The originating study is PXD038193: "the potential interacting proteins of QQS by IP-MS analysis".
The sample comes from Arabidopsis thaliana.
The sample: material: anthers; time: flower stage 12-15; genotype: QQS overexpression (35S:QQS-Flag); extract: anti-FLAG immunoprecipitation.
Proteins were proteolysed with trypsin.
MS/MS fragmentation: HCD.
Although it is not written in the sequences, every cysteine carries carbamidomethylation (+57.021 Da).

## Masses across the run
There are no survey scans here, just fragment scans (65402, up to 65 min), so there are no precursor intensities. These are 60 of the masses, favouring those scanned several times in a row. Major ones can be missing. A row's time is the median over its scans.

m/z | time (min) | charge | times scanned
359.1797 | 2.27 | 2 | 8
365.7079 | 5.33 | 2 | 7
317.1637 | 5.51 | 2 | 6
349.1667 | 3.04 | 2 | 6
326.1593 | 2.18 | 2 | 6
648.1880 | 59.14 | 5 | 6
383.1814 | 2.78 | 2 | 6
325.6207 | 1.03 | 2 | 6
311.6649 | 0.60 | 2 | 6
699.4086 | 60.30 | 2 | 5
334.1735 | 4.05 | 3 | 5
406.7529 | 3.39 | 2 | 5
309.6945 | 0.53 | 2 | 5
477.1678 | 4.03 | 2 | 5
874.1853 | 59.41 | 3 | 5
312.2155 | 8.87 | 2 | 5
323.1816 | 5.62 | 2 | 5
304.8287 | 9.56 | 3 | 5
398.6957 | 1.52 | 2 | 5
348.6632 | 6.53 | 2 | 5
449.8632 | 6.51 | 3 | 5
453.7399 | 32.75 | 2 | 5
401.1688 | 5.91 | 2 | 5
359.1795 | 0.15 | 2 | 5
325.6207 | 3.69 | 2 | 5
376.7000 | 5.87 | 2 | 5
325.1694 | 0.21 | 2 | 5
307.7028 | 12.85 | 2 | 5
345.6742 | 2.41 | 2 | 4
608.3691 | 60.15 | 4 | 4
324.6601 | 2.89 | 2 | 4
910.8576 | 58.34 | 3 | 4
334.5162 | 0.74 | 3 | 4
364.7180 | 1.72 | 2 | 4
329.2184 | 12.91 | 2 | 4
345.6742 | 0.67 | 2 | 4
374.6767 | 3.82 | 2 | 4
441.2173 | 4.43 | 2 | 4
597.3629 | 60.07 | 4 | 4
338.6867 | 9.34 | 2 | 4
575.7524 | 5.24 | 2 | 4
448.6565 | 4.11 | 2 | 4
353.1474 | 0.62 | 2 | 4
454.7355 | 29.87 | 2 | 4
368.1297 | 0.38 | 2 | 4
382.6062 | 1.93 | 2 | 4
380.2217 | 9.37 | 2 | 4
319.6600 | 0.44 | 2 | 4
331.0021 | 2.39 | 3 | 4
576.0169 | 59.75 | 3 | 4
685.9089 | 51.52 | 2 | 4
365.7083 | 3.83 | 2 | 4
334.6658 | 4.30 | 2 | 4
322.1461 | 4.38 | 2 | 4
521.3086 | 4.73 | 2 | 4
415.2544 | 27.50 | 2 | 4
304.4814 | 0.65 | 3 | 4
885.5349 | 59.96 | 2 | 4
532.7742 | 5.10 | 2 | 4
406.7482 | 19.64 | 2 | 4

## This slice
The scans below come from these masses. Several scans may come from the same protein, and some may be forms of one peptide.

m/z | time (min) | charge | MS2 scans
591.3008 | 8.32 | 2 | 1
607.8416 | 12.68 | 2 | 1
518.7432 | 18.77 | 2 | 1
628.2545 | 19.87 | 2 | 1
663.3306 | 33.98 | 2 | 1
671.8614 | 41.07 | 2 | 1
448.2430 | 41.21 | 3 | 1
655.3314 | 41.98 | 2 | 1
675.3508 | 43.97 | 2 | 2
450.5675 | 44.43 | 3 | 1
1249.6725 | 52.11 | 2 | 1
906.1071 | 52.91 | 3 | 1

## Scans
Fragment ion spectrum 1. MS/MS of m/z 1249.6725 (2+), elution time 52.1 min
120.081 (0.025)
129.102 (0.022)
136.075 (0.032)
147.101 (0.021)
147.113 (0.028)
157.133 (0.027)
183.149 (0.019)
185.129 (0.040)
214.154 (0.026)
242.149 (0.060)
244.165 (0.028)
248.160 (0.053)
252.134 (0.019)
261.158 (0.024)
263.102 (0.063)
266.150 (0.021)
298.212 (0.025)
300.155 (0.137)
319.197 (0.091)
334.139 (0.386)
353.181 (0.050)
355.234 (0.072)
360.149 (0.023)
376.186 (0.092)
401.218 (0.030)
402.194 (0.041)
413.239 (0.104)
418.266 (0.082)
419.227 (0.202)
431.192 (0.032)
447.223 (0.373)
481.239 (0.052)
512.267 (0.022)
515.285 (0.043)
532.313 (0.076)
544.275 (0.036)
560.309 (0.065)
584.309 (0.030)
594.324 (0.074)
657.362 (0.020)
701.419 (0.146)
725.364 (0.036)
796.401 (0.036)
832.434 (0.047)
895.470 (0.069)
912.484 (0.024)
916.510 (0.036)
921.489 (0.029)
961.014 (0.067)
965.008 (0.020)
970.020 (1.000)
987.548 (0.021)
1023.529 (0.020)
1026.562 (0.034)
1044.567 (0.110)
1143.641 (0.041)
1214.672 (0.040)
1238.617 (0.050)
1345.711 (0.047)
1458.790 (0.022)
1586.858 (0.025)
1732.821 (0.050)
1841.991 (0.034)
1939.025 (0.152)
Peak annotations: 147.113: y1 +K | 248.160: y2 +T | 319.197: y3 +A | 418.266: y4 +V | 701.419: y7 +PSV | 916.510: y9 +SQ | 987.548: y10 +A | 1044.567: y11 +G | 1143.641: y12 +V | 1214.672: y13 +A | 1345.711: y14 +M | 1458.790: y15 +I | 1586.858: y17 +GA | 1841.991: y20 +PGT | 921.489: y20^2 | 1939.025: y21 +P | 970.020: y21^2 | 1026.562: y22^2 +L | 263.102: b2 +FD | 334.139: b3 +A | 447.223: b4 +I | 560.309: b5 +L | 657.362: b6 +P | 912.484: b9 +PGT | 129.102: y1-H2O | 961.014: y21-H2O^2 | 419.227: a4 | 532.313: a5 | 157.133: internal-AI-CO | 185.129: internal-AI | 242.149: internal-GAI | 252.134: internal-PPG | 298.212: internal-AIL | 300.155: internal-DAI | 353.181: internal-PPGT | 413.239: internal-DAIL | 481.239: internal-PPGTGA | 120.081: immonium F
Top candidate: FDAILPPGTGAIMAVGASQPSVVATK
Certainty: 99%
Source protein: Dihydrolipoyllysine-residue acetyltransferase component 5 of pyruvate dehydrogenase complex, chloroplastic (EMB3003, Q9C8P0)

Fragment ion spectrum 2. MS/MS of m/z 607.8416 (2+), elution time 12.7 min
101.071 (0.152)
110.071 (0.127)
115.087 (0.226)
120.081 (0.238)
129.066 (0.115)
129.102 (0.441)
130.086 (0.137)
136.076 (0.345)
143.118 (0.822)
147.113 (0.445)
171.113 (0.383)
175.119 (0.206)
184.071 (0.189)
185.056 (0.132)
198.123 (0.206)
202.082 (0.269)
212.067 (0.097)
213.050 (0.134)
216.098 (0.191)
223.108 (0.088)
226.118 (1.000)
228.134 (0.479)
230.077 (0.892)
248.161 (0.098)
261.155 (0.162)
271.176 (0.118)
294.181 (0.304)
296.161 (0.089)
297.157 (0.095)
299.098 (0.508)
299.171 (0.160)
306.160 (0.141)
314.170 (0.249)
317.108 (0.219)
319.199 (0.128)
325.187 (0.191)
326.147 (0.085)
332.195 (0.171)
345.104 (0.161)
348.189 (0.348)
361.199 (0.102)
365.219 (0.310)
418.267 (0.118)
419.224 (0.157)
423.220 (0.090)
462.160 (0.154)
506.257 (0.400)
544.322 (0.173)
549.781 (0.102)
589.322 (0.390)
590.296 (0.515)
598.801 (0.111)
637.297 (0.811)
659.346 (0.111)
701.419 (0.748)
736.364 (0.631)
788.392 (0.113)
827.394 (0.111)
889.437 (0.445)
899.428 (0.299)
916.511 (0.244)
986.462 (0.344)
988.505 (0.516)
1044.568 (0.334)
Against scan 1, this peptide measures about 1283.66 Da lighter. The peaks in common include scan 1's y1, y2, y3, y4, y7, y9 and y11.
Peak annotations: 147.113: y1 +K | 248.161: y2 +T | 319.199: y3 +A | 418.267: y4 +V | 701.419: y7 +PSV | 916.511: y9 +SQ | 1044.568: y11 +GA | 171.113: b2 +AV | 228.134: b3 +G | 299.171: b4 +A | 129.102: y1-H2O | 130.086: y1-NH3 | 143.118: a2 | 271.176: a4 | 216.098: internal-GAS | 101.071: immonium Q
Top candidate: AVGASQPSVVATK
Certainty: 99%
Source protein: Dihydrolipoyllysine-residue acetyltransferase component 5 of pyruvate dehydrogenase complex, chloroplastic (EMB3003, Q9C8P0)

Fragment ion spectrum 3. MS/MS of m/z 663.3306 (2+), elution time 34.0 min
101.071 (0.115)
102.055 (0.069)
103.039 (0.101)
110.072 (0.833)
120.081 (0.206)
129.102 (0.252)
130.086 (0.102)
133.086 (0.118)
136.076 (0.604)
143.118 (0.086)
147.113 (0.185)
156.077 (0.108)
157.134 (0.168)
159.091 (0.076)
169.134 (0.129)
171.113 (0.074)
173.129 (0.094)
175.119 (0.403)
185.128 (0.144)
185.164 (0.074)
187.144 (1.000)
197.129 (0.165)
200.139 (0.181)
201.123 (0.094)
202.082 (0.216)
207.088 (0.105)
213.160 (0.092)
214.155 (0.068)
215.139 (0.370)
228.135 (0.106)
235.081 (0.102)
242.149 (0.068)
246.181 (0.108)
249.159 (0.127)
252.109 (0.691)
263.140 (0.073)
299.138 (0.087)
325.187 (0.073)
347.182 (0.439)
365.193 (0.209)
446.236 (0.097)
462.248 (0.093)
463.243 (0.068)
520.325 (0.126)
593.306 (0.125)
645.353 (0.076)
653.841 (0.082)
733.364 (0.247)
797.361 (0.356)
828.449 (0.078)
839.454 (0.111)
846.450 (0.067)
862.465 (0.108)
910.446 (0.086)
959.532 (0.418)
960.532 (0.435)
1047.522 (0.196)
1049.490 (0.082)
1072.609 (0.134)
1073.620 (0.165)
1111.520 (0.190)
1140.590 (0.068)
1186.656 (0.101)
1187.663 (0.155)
Peak annotations: 175.119: y1 +R | 446.236: y4 +GVD | 593.306: y5 +F | 797.361: y7 +GM[Oxidation] | 910.446: y8 +L | 1111.520: y10 +SN | 215.139: b2 +TL | 733.364: y7-CH4SO | 846.450: y8-CH4SO | 1047.522: y10-CH4SO | 197.129: b2-H2O | 187.144: a2 | 120.081: immonium F
Top candidate: TLSNLGM[Oxidation]FGVDR
Certainty: 99%
Source protein: Dihydrolipoyllysine-residue acetyltransferase component 5 of pyruvate dehydrogenase complex, chloroplastic (EMB3003, Q9C8P0) (or a close relative)

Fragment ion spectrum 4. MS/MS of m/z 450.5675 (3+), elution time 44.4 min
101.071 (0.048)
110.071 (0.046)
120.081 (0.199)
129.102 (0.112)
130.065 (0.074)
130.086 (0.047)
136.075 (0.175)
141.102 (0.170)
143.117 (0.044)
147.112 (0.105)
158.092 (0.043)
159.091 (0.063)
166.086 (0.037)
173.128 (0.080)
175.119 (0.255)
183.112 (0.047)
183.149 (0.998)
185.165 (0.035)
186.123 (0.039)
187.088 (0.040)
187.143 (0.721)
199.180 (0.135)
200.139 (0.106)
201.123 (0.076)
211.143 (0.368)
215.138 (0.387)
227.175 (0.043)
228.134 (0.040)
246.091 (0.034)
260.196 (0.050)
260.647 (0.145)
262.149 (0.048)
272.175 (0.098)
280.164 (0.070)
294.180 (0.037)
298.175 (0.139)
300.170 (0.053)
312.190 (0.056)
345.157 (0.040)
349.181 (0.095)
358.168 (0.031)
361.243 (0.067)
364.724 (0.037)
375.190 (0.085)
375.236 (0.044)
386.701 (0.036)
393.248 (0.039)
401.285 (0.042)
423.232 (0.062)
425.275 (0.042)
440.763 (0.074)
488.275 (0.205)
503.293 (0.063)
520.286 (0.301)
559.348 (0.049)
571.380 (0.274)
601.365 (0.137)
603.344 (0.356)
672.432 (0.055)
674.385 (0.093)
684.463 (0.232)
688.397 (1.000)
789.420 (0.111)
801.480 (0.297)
Peak annotations: 175.119: y1 +R | 423.232: y3 +TF | 520.286: y4 +P | 260.647: y4^2 | 246.091: b2 +NM | 345.157: b3 +V | 158.092: y1-NH3 | 120.081: immonium F
Top candidate: NMVESLGVPTFR
Certainty: 90%
Source protein: Dihydrolipoyllysine-residue acetyltransferase component 5 of pyruvate dehydrogenase complex, chloroplastic (EMB3003, Q9C8P0)

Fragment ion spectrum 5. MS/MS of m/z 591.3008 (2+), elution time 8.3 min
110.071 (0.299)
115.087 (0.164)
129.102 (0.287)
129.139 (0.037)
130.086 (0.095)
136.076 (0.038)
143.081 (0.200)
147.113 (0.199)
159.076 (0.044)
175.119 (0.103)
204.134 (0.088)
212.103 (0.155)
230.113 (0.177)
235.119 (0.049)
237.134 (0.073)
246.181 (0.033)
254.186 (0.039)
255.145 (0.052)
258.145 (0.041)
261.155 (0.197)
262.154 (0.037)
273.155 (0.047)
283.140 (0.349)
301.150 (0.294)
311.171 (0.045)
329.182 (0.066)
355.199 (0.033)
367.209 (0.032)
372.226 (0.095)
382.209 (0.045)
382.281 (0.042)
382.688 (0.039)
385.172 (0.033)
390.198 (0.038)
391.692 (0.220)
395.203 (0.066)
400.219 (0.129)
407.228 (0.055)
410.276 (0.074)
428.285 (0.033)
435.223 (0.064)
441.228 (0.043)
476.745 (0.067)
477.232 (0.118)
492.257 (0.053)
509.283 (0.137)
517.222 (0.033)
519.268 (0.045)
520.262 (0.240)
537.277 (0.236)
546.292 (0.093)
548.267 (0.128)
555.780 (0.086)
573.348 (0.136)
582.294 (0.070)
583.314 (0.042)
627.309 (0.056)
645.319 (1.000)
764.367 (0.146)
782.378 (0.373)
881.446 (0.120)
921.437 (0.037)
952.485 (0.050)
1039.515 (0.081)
Peak annotations: 147.113: y1 +K | 204.134: y2 +G | 261.155: y3 +G | 390.198: y4 +E | 477.232: y5 +S | 548.267: y6 +A | 645.319: y7 +P | 782.378: y8 +H | 391.692: y8^2 | 881.446: y9 +V | 441.228: y9^2 | 952.485: y10 +A | 476.745: y10^2 | 1039.515: y11 +S | 520.262: y11^2 | 555.780: y12^2 +A | 143.081: b2 +AA | 230.113: b3 +S | 301.150: b4 +A | 400.219: b5 +V | 537.277: b6 +H | 921.437: b10 | 129.102: y1-H2O | 130.086: y1-NH3 | 627.309: y7-H2O | 764.367: y8-H2O | 382.688: y8-H2O^2 | 212.103: b3-H2O | 283.140: b4-H2O | 382.209: b5-H2O | 519.268: b6-H2O | 115.087: a2 | 273.155: a4 | 372.226: a5 | 509.283: a6 | 582.294: parent-H2O^2 | 159.076: internal-AS | 235.119: internal-HP | 237.134: internal-VH | 258.145: internal-SAV | 329.182: internal-ASAV | 385.172: internal-PASE | 395.203: internal-SAVH | 110.071: immonium H
Top candidate: AASAVHPASEGGK
Certainty: 99%
Source protein: Dihydrolipoyllysine-residue acetyltransferase component 5 of pyruvate dehydrogenase complex, chloroplastic (EMB3003, Q9C8P0)

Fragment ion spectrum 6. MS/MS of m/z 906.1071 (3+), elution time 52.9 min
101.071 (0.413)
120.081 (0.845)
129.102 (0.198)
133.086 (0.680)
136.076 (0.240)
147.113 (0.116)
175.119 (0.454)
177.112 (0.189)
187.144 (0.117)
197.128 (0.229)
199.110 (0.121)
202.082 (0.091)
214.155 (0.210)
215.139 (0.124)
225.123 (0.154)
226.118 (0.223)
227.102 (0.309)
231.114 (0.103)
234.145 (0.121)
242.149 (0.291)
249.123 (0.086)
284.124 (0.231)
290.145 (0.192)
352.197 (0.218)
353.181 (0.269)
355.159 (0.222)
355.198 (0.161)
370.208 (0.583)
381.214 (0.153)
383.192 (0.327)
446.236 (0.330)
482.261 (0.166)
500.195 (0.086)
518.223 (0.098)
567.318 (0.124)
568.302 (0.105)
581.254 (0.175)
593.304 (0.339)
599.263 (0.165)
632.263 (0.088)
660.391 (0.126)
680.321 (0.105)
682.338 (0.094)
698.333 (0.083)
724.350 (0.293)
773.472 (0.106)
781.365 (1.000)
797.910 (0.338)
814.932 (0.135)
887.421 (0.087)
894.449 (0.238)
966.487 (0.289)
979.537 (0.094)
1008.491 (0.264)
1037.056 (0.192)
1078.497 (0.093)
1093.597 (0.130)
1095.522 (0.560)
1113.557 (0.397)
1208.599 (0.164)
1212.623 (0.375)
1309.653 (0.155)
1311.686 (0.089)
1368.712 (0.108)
Against scan 3, the neutral mass is about 1390.65 Da heavier. Recurring here: scan 3's y1, y4 and y5.
Peak annotations: 175.119: y1 +R | 290.145: y2 +D | 446.236: y4 +GV | 593.304: y5 +F | 781.365: y7 +GM | 894.449: y8 +L | 1008.491: y9 +N | 1095.522: y10 +S | 1208.599: y11 +L | 1309.653: y12 +T | 242.149: b2 +QL | 370.208: b3 +Q | 887.421: b7 | 1078.497: y10-NH3 | 225.123: b2-NH3 | 352.197: b3-H2O | 353.181: b3-NH3 | 101.071: a1 | 214.155: a2 | 187.144: internal-TL-CO | 197.128: internal-TL-H2O | 202.082: internal-SN | 215.139: internal-TL | 226.118: internal-QP | 231.114: internal-TF-H2O | 249.123: internal-TF | 355.159: internal-PQE | 518.223: internal-PQEY | 632.263: internal-PQEYN | 120.081: immonium F | 136.076: immonium Y
Top candidate: QLQPQEYNTGTFTLSNLGMFGVDR
Certainty: 99%
Source protein: Dihydrolipoyllysine-residue acetyltransferase component 5 of pyruvate dehydrogenase complex, chloroplastic (EMB3003, Q9C8P0)

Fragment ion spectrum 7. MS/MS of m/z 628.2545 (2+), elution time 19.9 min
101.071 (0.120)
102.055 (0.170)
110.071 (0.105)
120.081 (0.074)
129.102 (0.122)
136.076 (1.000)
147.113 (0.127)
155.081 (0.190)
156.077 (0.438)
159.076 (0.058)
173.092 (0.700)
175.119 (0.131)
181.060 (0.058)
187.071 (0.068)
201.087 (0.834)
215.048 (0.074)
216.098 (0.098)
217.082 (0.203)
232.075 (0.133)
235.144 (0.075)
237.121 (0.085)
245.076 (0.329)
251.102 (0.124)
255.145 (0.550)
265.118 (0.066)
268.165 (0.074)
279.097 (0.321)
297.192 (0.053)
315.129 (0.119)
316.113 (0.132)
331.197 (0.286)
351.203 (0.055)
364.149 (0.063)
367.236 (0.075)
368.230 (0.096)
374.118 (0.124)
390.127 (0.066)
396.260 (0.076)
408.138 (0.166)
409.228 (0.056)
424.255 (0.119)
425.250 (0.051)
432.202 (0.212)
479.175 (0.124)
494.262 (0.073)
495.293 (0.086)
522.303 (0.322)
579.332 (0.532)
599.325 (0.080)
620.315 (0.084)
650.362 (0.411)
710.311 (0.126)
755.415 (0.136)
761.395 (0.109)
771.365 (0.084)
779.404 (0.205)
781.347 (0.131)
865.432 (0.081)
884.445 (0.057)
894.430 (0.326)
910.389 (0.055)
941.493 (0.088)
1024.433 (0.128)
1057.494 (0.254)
Peak annotations: 175.119: y1 +R | 432.202: y3 +PC | 710.311: y5 +MF | 781.347: y6 +A | 910.389: y7 +E | 1024.433: y8 +N | 232.075: b2 +AC | 102.055: immonium E | 120.081: immonium F
Top candidate: ACNEAMFPCR
Certainty: 90%
Source protein: Root phototropism protein 2 (RPT2, Q682S0)

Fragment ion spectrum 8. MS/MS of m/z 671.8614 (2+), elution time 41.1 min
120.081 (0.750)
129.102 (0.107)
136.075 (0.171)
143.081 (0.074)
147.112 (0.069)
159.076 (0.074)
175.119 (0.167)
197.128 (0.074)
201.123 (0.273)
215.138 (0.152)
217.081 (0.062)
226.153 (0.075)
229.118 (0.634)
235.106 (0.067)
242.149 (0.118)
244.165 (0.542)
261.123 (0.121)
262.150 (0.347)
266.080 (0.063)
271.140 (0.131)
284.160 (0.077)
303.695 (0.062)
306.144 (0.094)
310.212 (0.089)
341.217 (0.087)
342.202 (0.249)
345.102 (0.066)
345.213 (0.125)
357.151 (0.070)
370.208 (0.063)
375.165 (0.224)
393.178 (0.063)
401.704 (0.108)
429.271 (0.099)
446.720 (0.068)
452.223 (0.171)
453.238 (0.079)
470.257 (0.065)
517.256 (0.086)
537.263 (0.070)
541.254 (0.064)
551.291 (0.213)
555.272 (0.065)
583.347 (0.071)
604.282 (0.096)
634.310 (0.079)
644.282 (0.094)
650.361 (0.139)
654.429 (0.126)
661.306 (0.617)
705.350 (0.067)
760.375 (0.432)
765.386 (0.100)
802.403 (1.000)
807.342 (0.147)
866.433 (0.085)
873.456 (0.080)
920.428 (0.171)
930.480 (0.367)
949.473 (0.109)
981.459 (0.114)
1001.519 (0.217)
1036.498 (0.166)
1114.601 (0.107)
Peak annotations: 175.119: y1 +R | 517.256: y5 | 604.282: y6 +S | 661.306: y7 +G | 760.375: y8 +V | 873.456: y9 +L | 930.480: y10 +G | 1001.519: y11 +A | 1114.601: y12 +L | 229.118: b2 +VE | 342.202: b3 +L | 470.257: b5 +AG | 583.347: b6 +L | 644.282: y7-NH3 | 201.123: a2 | 242.149: internal-LAG | 341.217: internal-AGLV
Top candidate: VELAGLVGSGPMGR
Certainty: 99%
Source protein: Dihydrolipoyllysine-residue acetyltransferase component 5 of pyruvate dehydrogenase complex, chloroplastic (EMB3003, Q9C8P0)
Likely also present: TGFSFPASIGDSR [z=2] - 159.076: b2 | 262.150: y2 | 306.144: b3 | 393.178: b4 | 634.310: y6 | 705.350: y7 | 802.403: y8 | 949.473: y9 | 1036.498: y10

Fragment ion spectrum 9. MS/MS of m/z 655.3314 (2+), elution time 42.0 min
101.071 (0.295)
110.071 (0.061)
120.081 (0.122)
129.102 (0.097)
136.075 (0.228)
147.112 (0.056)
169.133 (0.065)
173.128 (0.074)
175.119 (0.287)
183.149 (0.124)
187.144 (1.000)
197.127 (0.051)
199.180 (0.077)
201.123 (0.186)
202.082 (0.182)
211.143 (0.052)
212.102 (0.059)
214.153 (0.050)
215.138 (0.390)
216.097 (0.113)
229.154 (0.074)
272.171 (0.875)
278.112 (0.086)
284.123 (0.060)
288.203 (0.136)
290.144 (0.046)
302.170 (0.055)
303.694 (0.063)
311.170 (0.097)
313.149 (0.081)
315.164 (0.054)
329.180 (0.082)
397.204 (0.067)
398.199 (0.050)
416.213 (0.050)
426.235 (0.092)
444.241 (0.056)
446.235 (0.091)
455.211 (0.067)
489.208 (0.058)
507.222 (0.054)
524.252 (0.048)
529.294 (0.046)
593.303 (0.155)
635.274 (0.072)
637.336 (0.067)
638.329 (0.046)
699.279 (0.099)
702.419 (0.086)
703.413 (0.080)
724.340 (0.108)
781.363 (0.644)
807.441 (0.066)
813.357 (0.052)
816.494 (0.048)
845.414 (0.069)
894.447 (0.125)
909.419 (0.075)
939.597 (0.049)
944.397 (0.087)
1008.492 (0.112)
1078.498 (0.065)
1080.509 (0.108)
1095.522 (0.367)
Relative to scan 3, this peptide measures about 16.00 Da lighter. Recurring here: that scan's b2, y1, y4 and y5. Moved by the same mass: scan 3's y7 to 781.363, y8 to 894.447, y10 to 1095.522.
Peak annotations: 175.119: y1 +R | 290.144: y2 +D | 446.235: y4 +GV | 593.303: y5 +F | 724.340: y6 +M | 781.363: y7 +G | 894.447: y8 +L | 1008.492: y9 +N | 1095.522: y10 +S | 215.138: b2 +TL | 302.170: b3 +S | 416.213: b4 +N | 529.294: b5 +L | 1078.498: y10-NH3 | 197.127: b2-H2O | 398.199: b4-H2O | 187.144: a2 | 173.128: internal-LS-CO | 201.123: internal-LS | 202.082: internal-SN | 315.164: internal-LSN | 120.081: immonium F
Top candidate: TLSNLGMFGVDR
Certainty: 99%
Source protein: Dihydrolipoyllysine-residue acetyltransferase component 5 of pyruvate dehydrogenase complex, chloroplastic (EMB3003, Q9C8P0) (or a close relative)

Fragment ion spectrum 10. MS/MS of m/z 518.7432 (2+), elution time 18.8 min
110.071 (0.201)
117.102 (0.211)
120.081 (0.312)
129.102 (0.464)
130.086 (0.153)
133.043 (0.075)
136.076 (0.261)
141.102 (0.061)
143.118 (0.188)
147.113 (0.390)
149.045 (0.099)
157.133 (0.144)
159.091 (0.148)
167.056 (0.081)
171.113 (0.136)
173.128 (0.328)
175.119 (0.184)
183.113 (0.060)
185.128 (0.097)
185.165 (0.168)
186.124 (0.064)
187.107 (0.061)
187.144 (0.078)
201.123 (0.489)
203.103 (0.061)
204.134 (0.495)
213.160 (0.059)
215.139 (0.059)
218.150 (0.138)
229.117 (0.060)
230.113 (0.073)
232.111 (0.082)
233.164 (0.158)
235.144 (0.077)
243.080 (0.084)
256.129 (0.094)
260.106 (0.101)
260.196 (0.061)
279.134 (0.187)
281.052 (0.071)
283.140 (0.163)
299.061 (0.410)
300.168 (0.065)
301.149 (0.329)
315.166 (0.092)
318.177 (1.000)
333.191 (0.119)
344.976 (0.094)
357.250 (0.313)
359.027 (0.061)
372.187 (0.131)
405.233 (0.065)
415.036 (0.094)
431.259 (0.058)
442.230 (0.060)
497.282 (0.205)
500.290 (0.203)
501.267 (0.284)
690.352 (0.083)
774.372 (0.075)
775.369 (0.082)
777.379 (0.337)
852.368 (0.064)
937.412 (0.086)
Peak annotations: 147.113: y1 +K | 260.196: y2 +L | 357.250: y3 +P | 690.352: y6 +SMD | 777.379: y7 +S | 937.412: y8 +C | 260.106: b2 +VC | 129.102: y1-H2O | 130.086: y1-NH3 | 232.111: a2 | 133.043: immonium C(cam)
Top candidate: VCSSMDPLK
Certainty: 90%
Source protein: Root phototropism protein 2 (RPT2, Q682S0)

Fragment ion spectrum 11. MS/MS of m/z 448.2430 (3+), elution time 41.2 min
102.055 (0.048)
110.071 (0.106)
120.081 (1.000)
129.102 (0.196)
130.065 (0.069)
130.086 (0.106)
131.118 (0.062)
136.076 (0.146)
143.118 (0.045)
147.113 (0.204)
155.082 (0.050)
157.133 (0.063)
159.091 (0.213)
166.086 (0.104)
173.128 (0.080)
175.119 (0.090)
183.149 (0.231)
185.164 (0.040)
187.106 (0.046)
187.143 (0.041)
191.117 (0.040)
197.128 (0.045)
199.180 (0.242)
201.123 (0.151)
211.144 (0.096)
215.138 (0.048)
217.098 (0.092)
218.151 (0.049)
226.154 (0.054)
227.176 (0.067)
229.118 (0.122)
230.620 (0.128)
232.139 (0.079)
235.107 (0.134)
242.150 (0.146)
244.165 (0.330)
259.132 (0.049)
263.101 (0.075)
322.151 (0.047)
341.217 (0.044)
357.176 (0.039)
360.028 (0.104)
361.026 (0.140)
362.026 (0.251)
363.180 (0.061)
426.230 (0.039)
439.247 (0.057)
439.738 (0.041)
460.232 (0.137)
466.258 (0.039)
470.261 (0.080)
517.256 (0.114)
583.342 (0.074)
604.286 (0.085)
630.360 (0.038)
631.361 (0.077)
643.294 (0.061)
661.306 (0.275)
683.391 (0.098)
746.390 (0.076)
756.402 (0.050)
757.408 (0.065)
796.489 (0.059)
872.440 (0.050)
Same neutral mass as scan 8, in a different charge state and at about the same time. Recurring here: that scan's b2, b5, b6, y1, y5, y6 and y7.
Peak annotations: 175.119: y1 +R | 232.139: y2 +G | 363.180: y3 +M | 460.232: y4 +P | 230.620: y4^2 | 517.256: y5 +G | 259.132: y5^2 | 604.286: y6 +S | 661.306: y7 +G | 229.118: b2 +VE | 470.261: b5 +LAG | 583.342: b6 +L | 643.294: y7-H2O | 322.151: y7-H2O^2 | 201.123: a2 | 242.150: internal-LAG | 341.217: internal-AGLV | 102.055: immonium E
Top candidate: VELAGLVGSGPMGR
Certainty: 99%
Source protein: Dihydrolipoyllysine-residue acetyltransferase component 5 of pyruvate dehydrogenase complex, chloroplastic (EMB3003, Q9C8P0)

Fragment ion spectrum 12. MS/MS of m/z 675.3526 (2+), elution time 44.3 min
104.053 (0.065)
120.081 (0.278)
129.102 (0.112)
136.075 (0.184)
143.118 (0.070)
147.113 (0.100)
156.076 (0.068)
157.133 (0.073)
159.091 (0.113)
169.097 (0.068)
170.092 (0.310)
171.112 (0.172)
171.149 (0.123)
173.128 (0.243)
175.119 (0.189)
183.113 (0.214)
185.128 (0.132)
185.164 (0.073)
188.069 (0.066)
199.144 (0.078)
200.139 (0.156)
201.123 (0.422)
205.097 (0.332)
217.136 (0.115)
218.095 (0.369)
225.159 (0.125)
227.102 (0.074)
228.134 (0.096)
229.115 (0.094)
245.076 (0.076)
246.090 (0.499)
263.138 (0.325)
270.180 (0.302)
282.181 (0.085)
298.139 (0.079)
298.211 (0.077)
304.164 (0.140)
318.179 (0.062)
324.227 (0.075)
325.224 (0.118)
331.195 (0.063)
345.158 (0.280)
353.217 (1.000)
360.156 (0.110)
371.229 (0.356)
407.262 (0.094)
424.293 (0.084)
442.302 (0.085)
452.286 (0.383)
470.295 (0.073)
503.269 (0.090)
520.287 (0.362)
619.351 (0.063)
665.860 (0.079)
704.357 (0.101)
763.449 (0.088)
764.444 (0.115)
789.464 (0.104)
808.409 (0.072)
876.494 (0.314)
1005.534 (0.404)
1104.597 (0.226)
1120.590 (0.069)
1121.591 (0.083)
The same neutral mass as scan 4, in a different charge state and at about the same time. The peaks in common include that scan's b2, b3, y1 and y4.
Peak annotations: 175.119: y1 +R | 520.287: y4 +PTF | 619.351: y5 +V | 789.464: y7 +LG | 876.494: y8 +S | 1005.534: y9 +E | 503.269: y9^2 | 1104.597: y10 +V | 246.090: b2 +NM | 345.158: b3 +V | 218.095: a2 | 270.180: internal-LGV | 360.156: internal-MVE | 104.053: immonium M | 120.081: immonium F
Top candidate: NMVESLGVPTFR
Certainty: 90%
Source protein: Dihydrolipoyllysine-residue acetyltransferase component 5 of pyruvate dehydrogenase complex, chloroplastic (EMB3003, Q9C8P0)

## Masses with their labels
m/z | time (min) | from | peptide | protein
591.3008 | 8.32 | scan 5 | AASAVHPASEGGK | EMB3003
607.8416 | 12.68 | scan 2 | AVGASQPSVVATK | EMB3003
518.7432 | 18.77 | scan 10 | VCSSMDPLK | RPT2
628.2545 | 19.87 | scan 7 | ACNEAMFPCR | RPT2
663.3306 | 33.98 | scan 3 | TLSNLGM[Oxidation]FGVDR | EMB3003 (or a close relative)
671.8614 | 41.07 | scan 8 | VELAGLVGSGPMGR | EMB3003
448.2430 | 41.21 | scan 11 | VELAGLVGSGPMGR | EMB3003
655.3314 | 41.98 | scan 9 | TLSNLGMFGVDR | EMB3003 (or a close relative)
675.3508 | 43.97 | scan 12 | NMVESLGVPTFR | EMB3003
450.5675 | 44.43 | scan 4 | NMVESLGVPTFR | EMB3003
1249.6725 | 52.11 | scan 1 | FDAILPPGTGAIMAVGASQPSVVATK | EMB3003
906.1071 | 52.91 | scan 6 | QLQPQEYNTGTFTLSNLGMFGVDR | EMB3003

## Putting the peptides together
- Scans 1, 2, 3, 4, 5, 6, 8, 9, 11 and 12: 7 peptides of Dihydrolipoyllysine-residue acetyltransferase component 5 of pyruvate dehydrogenase complex, chloroplastic (EMB3003, Q9C8P0). These scans cover residues 169-181, 198-211, 259-270 and 371-420 of its 465 residues. 1 of the peptides could also come from a close relative.
- Scans 7 and 10: 2 peptides of Root phototropism protein 2 (RPT2, Q682S0). These scans cover residues 174-183 and 431-439 of its 593 residues.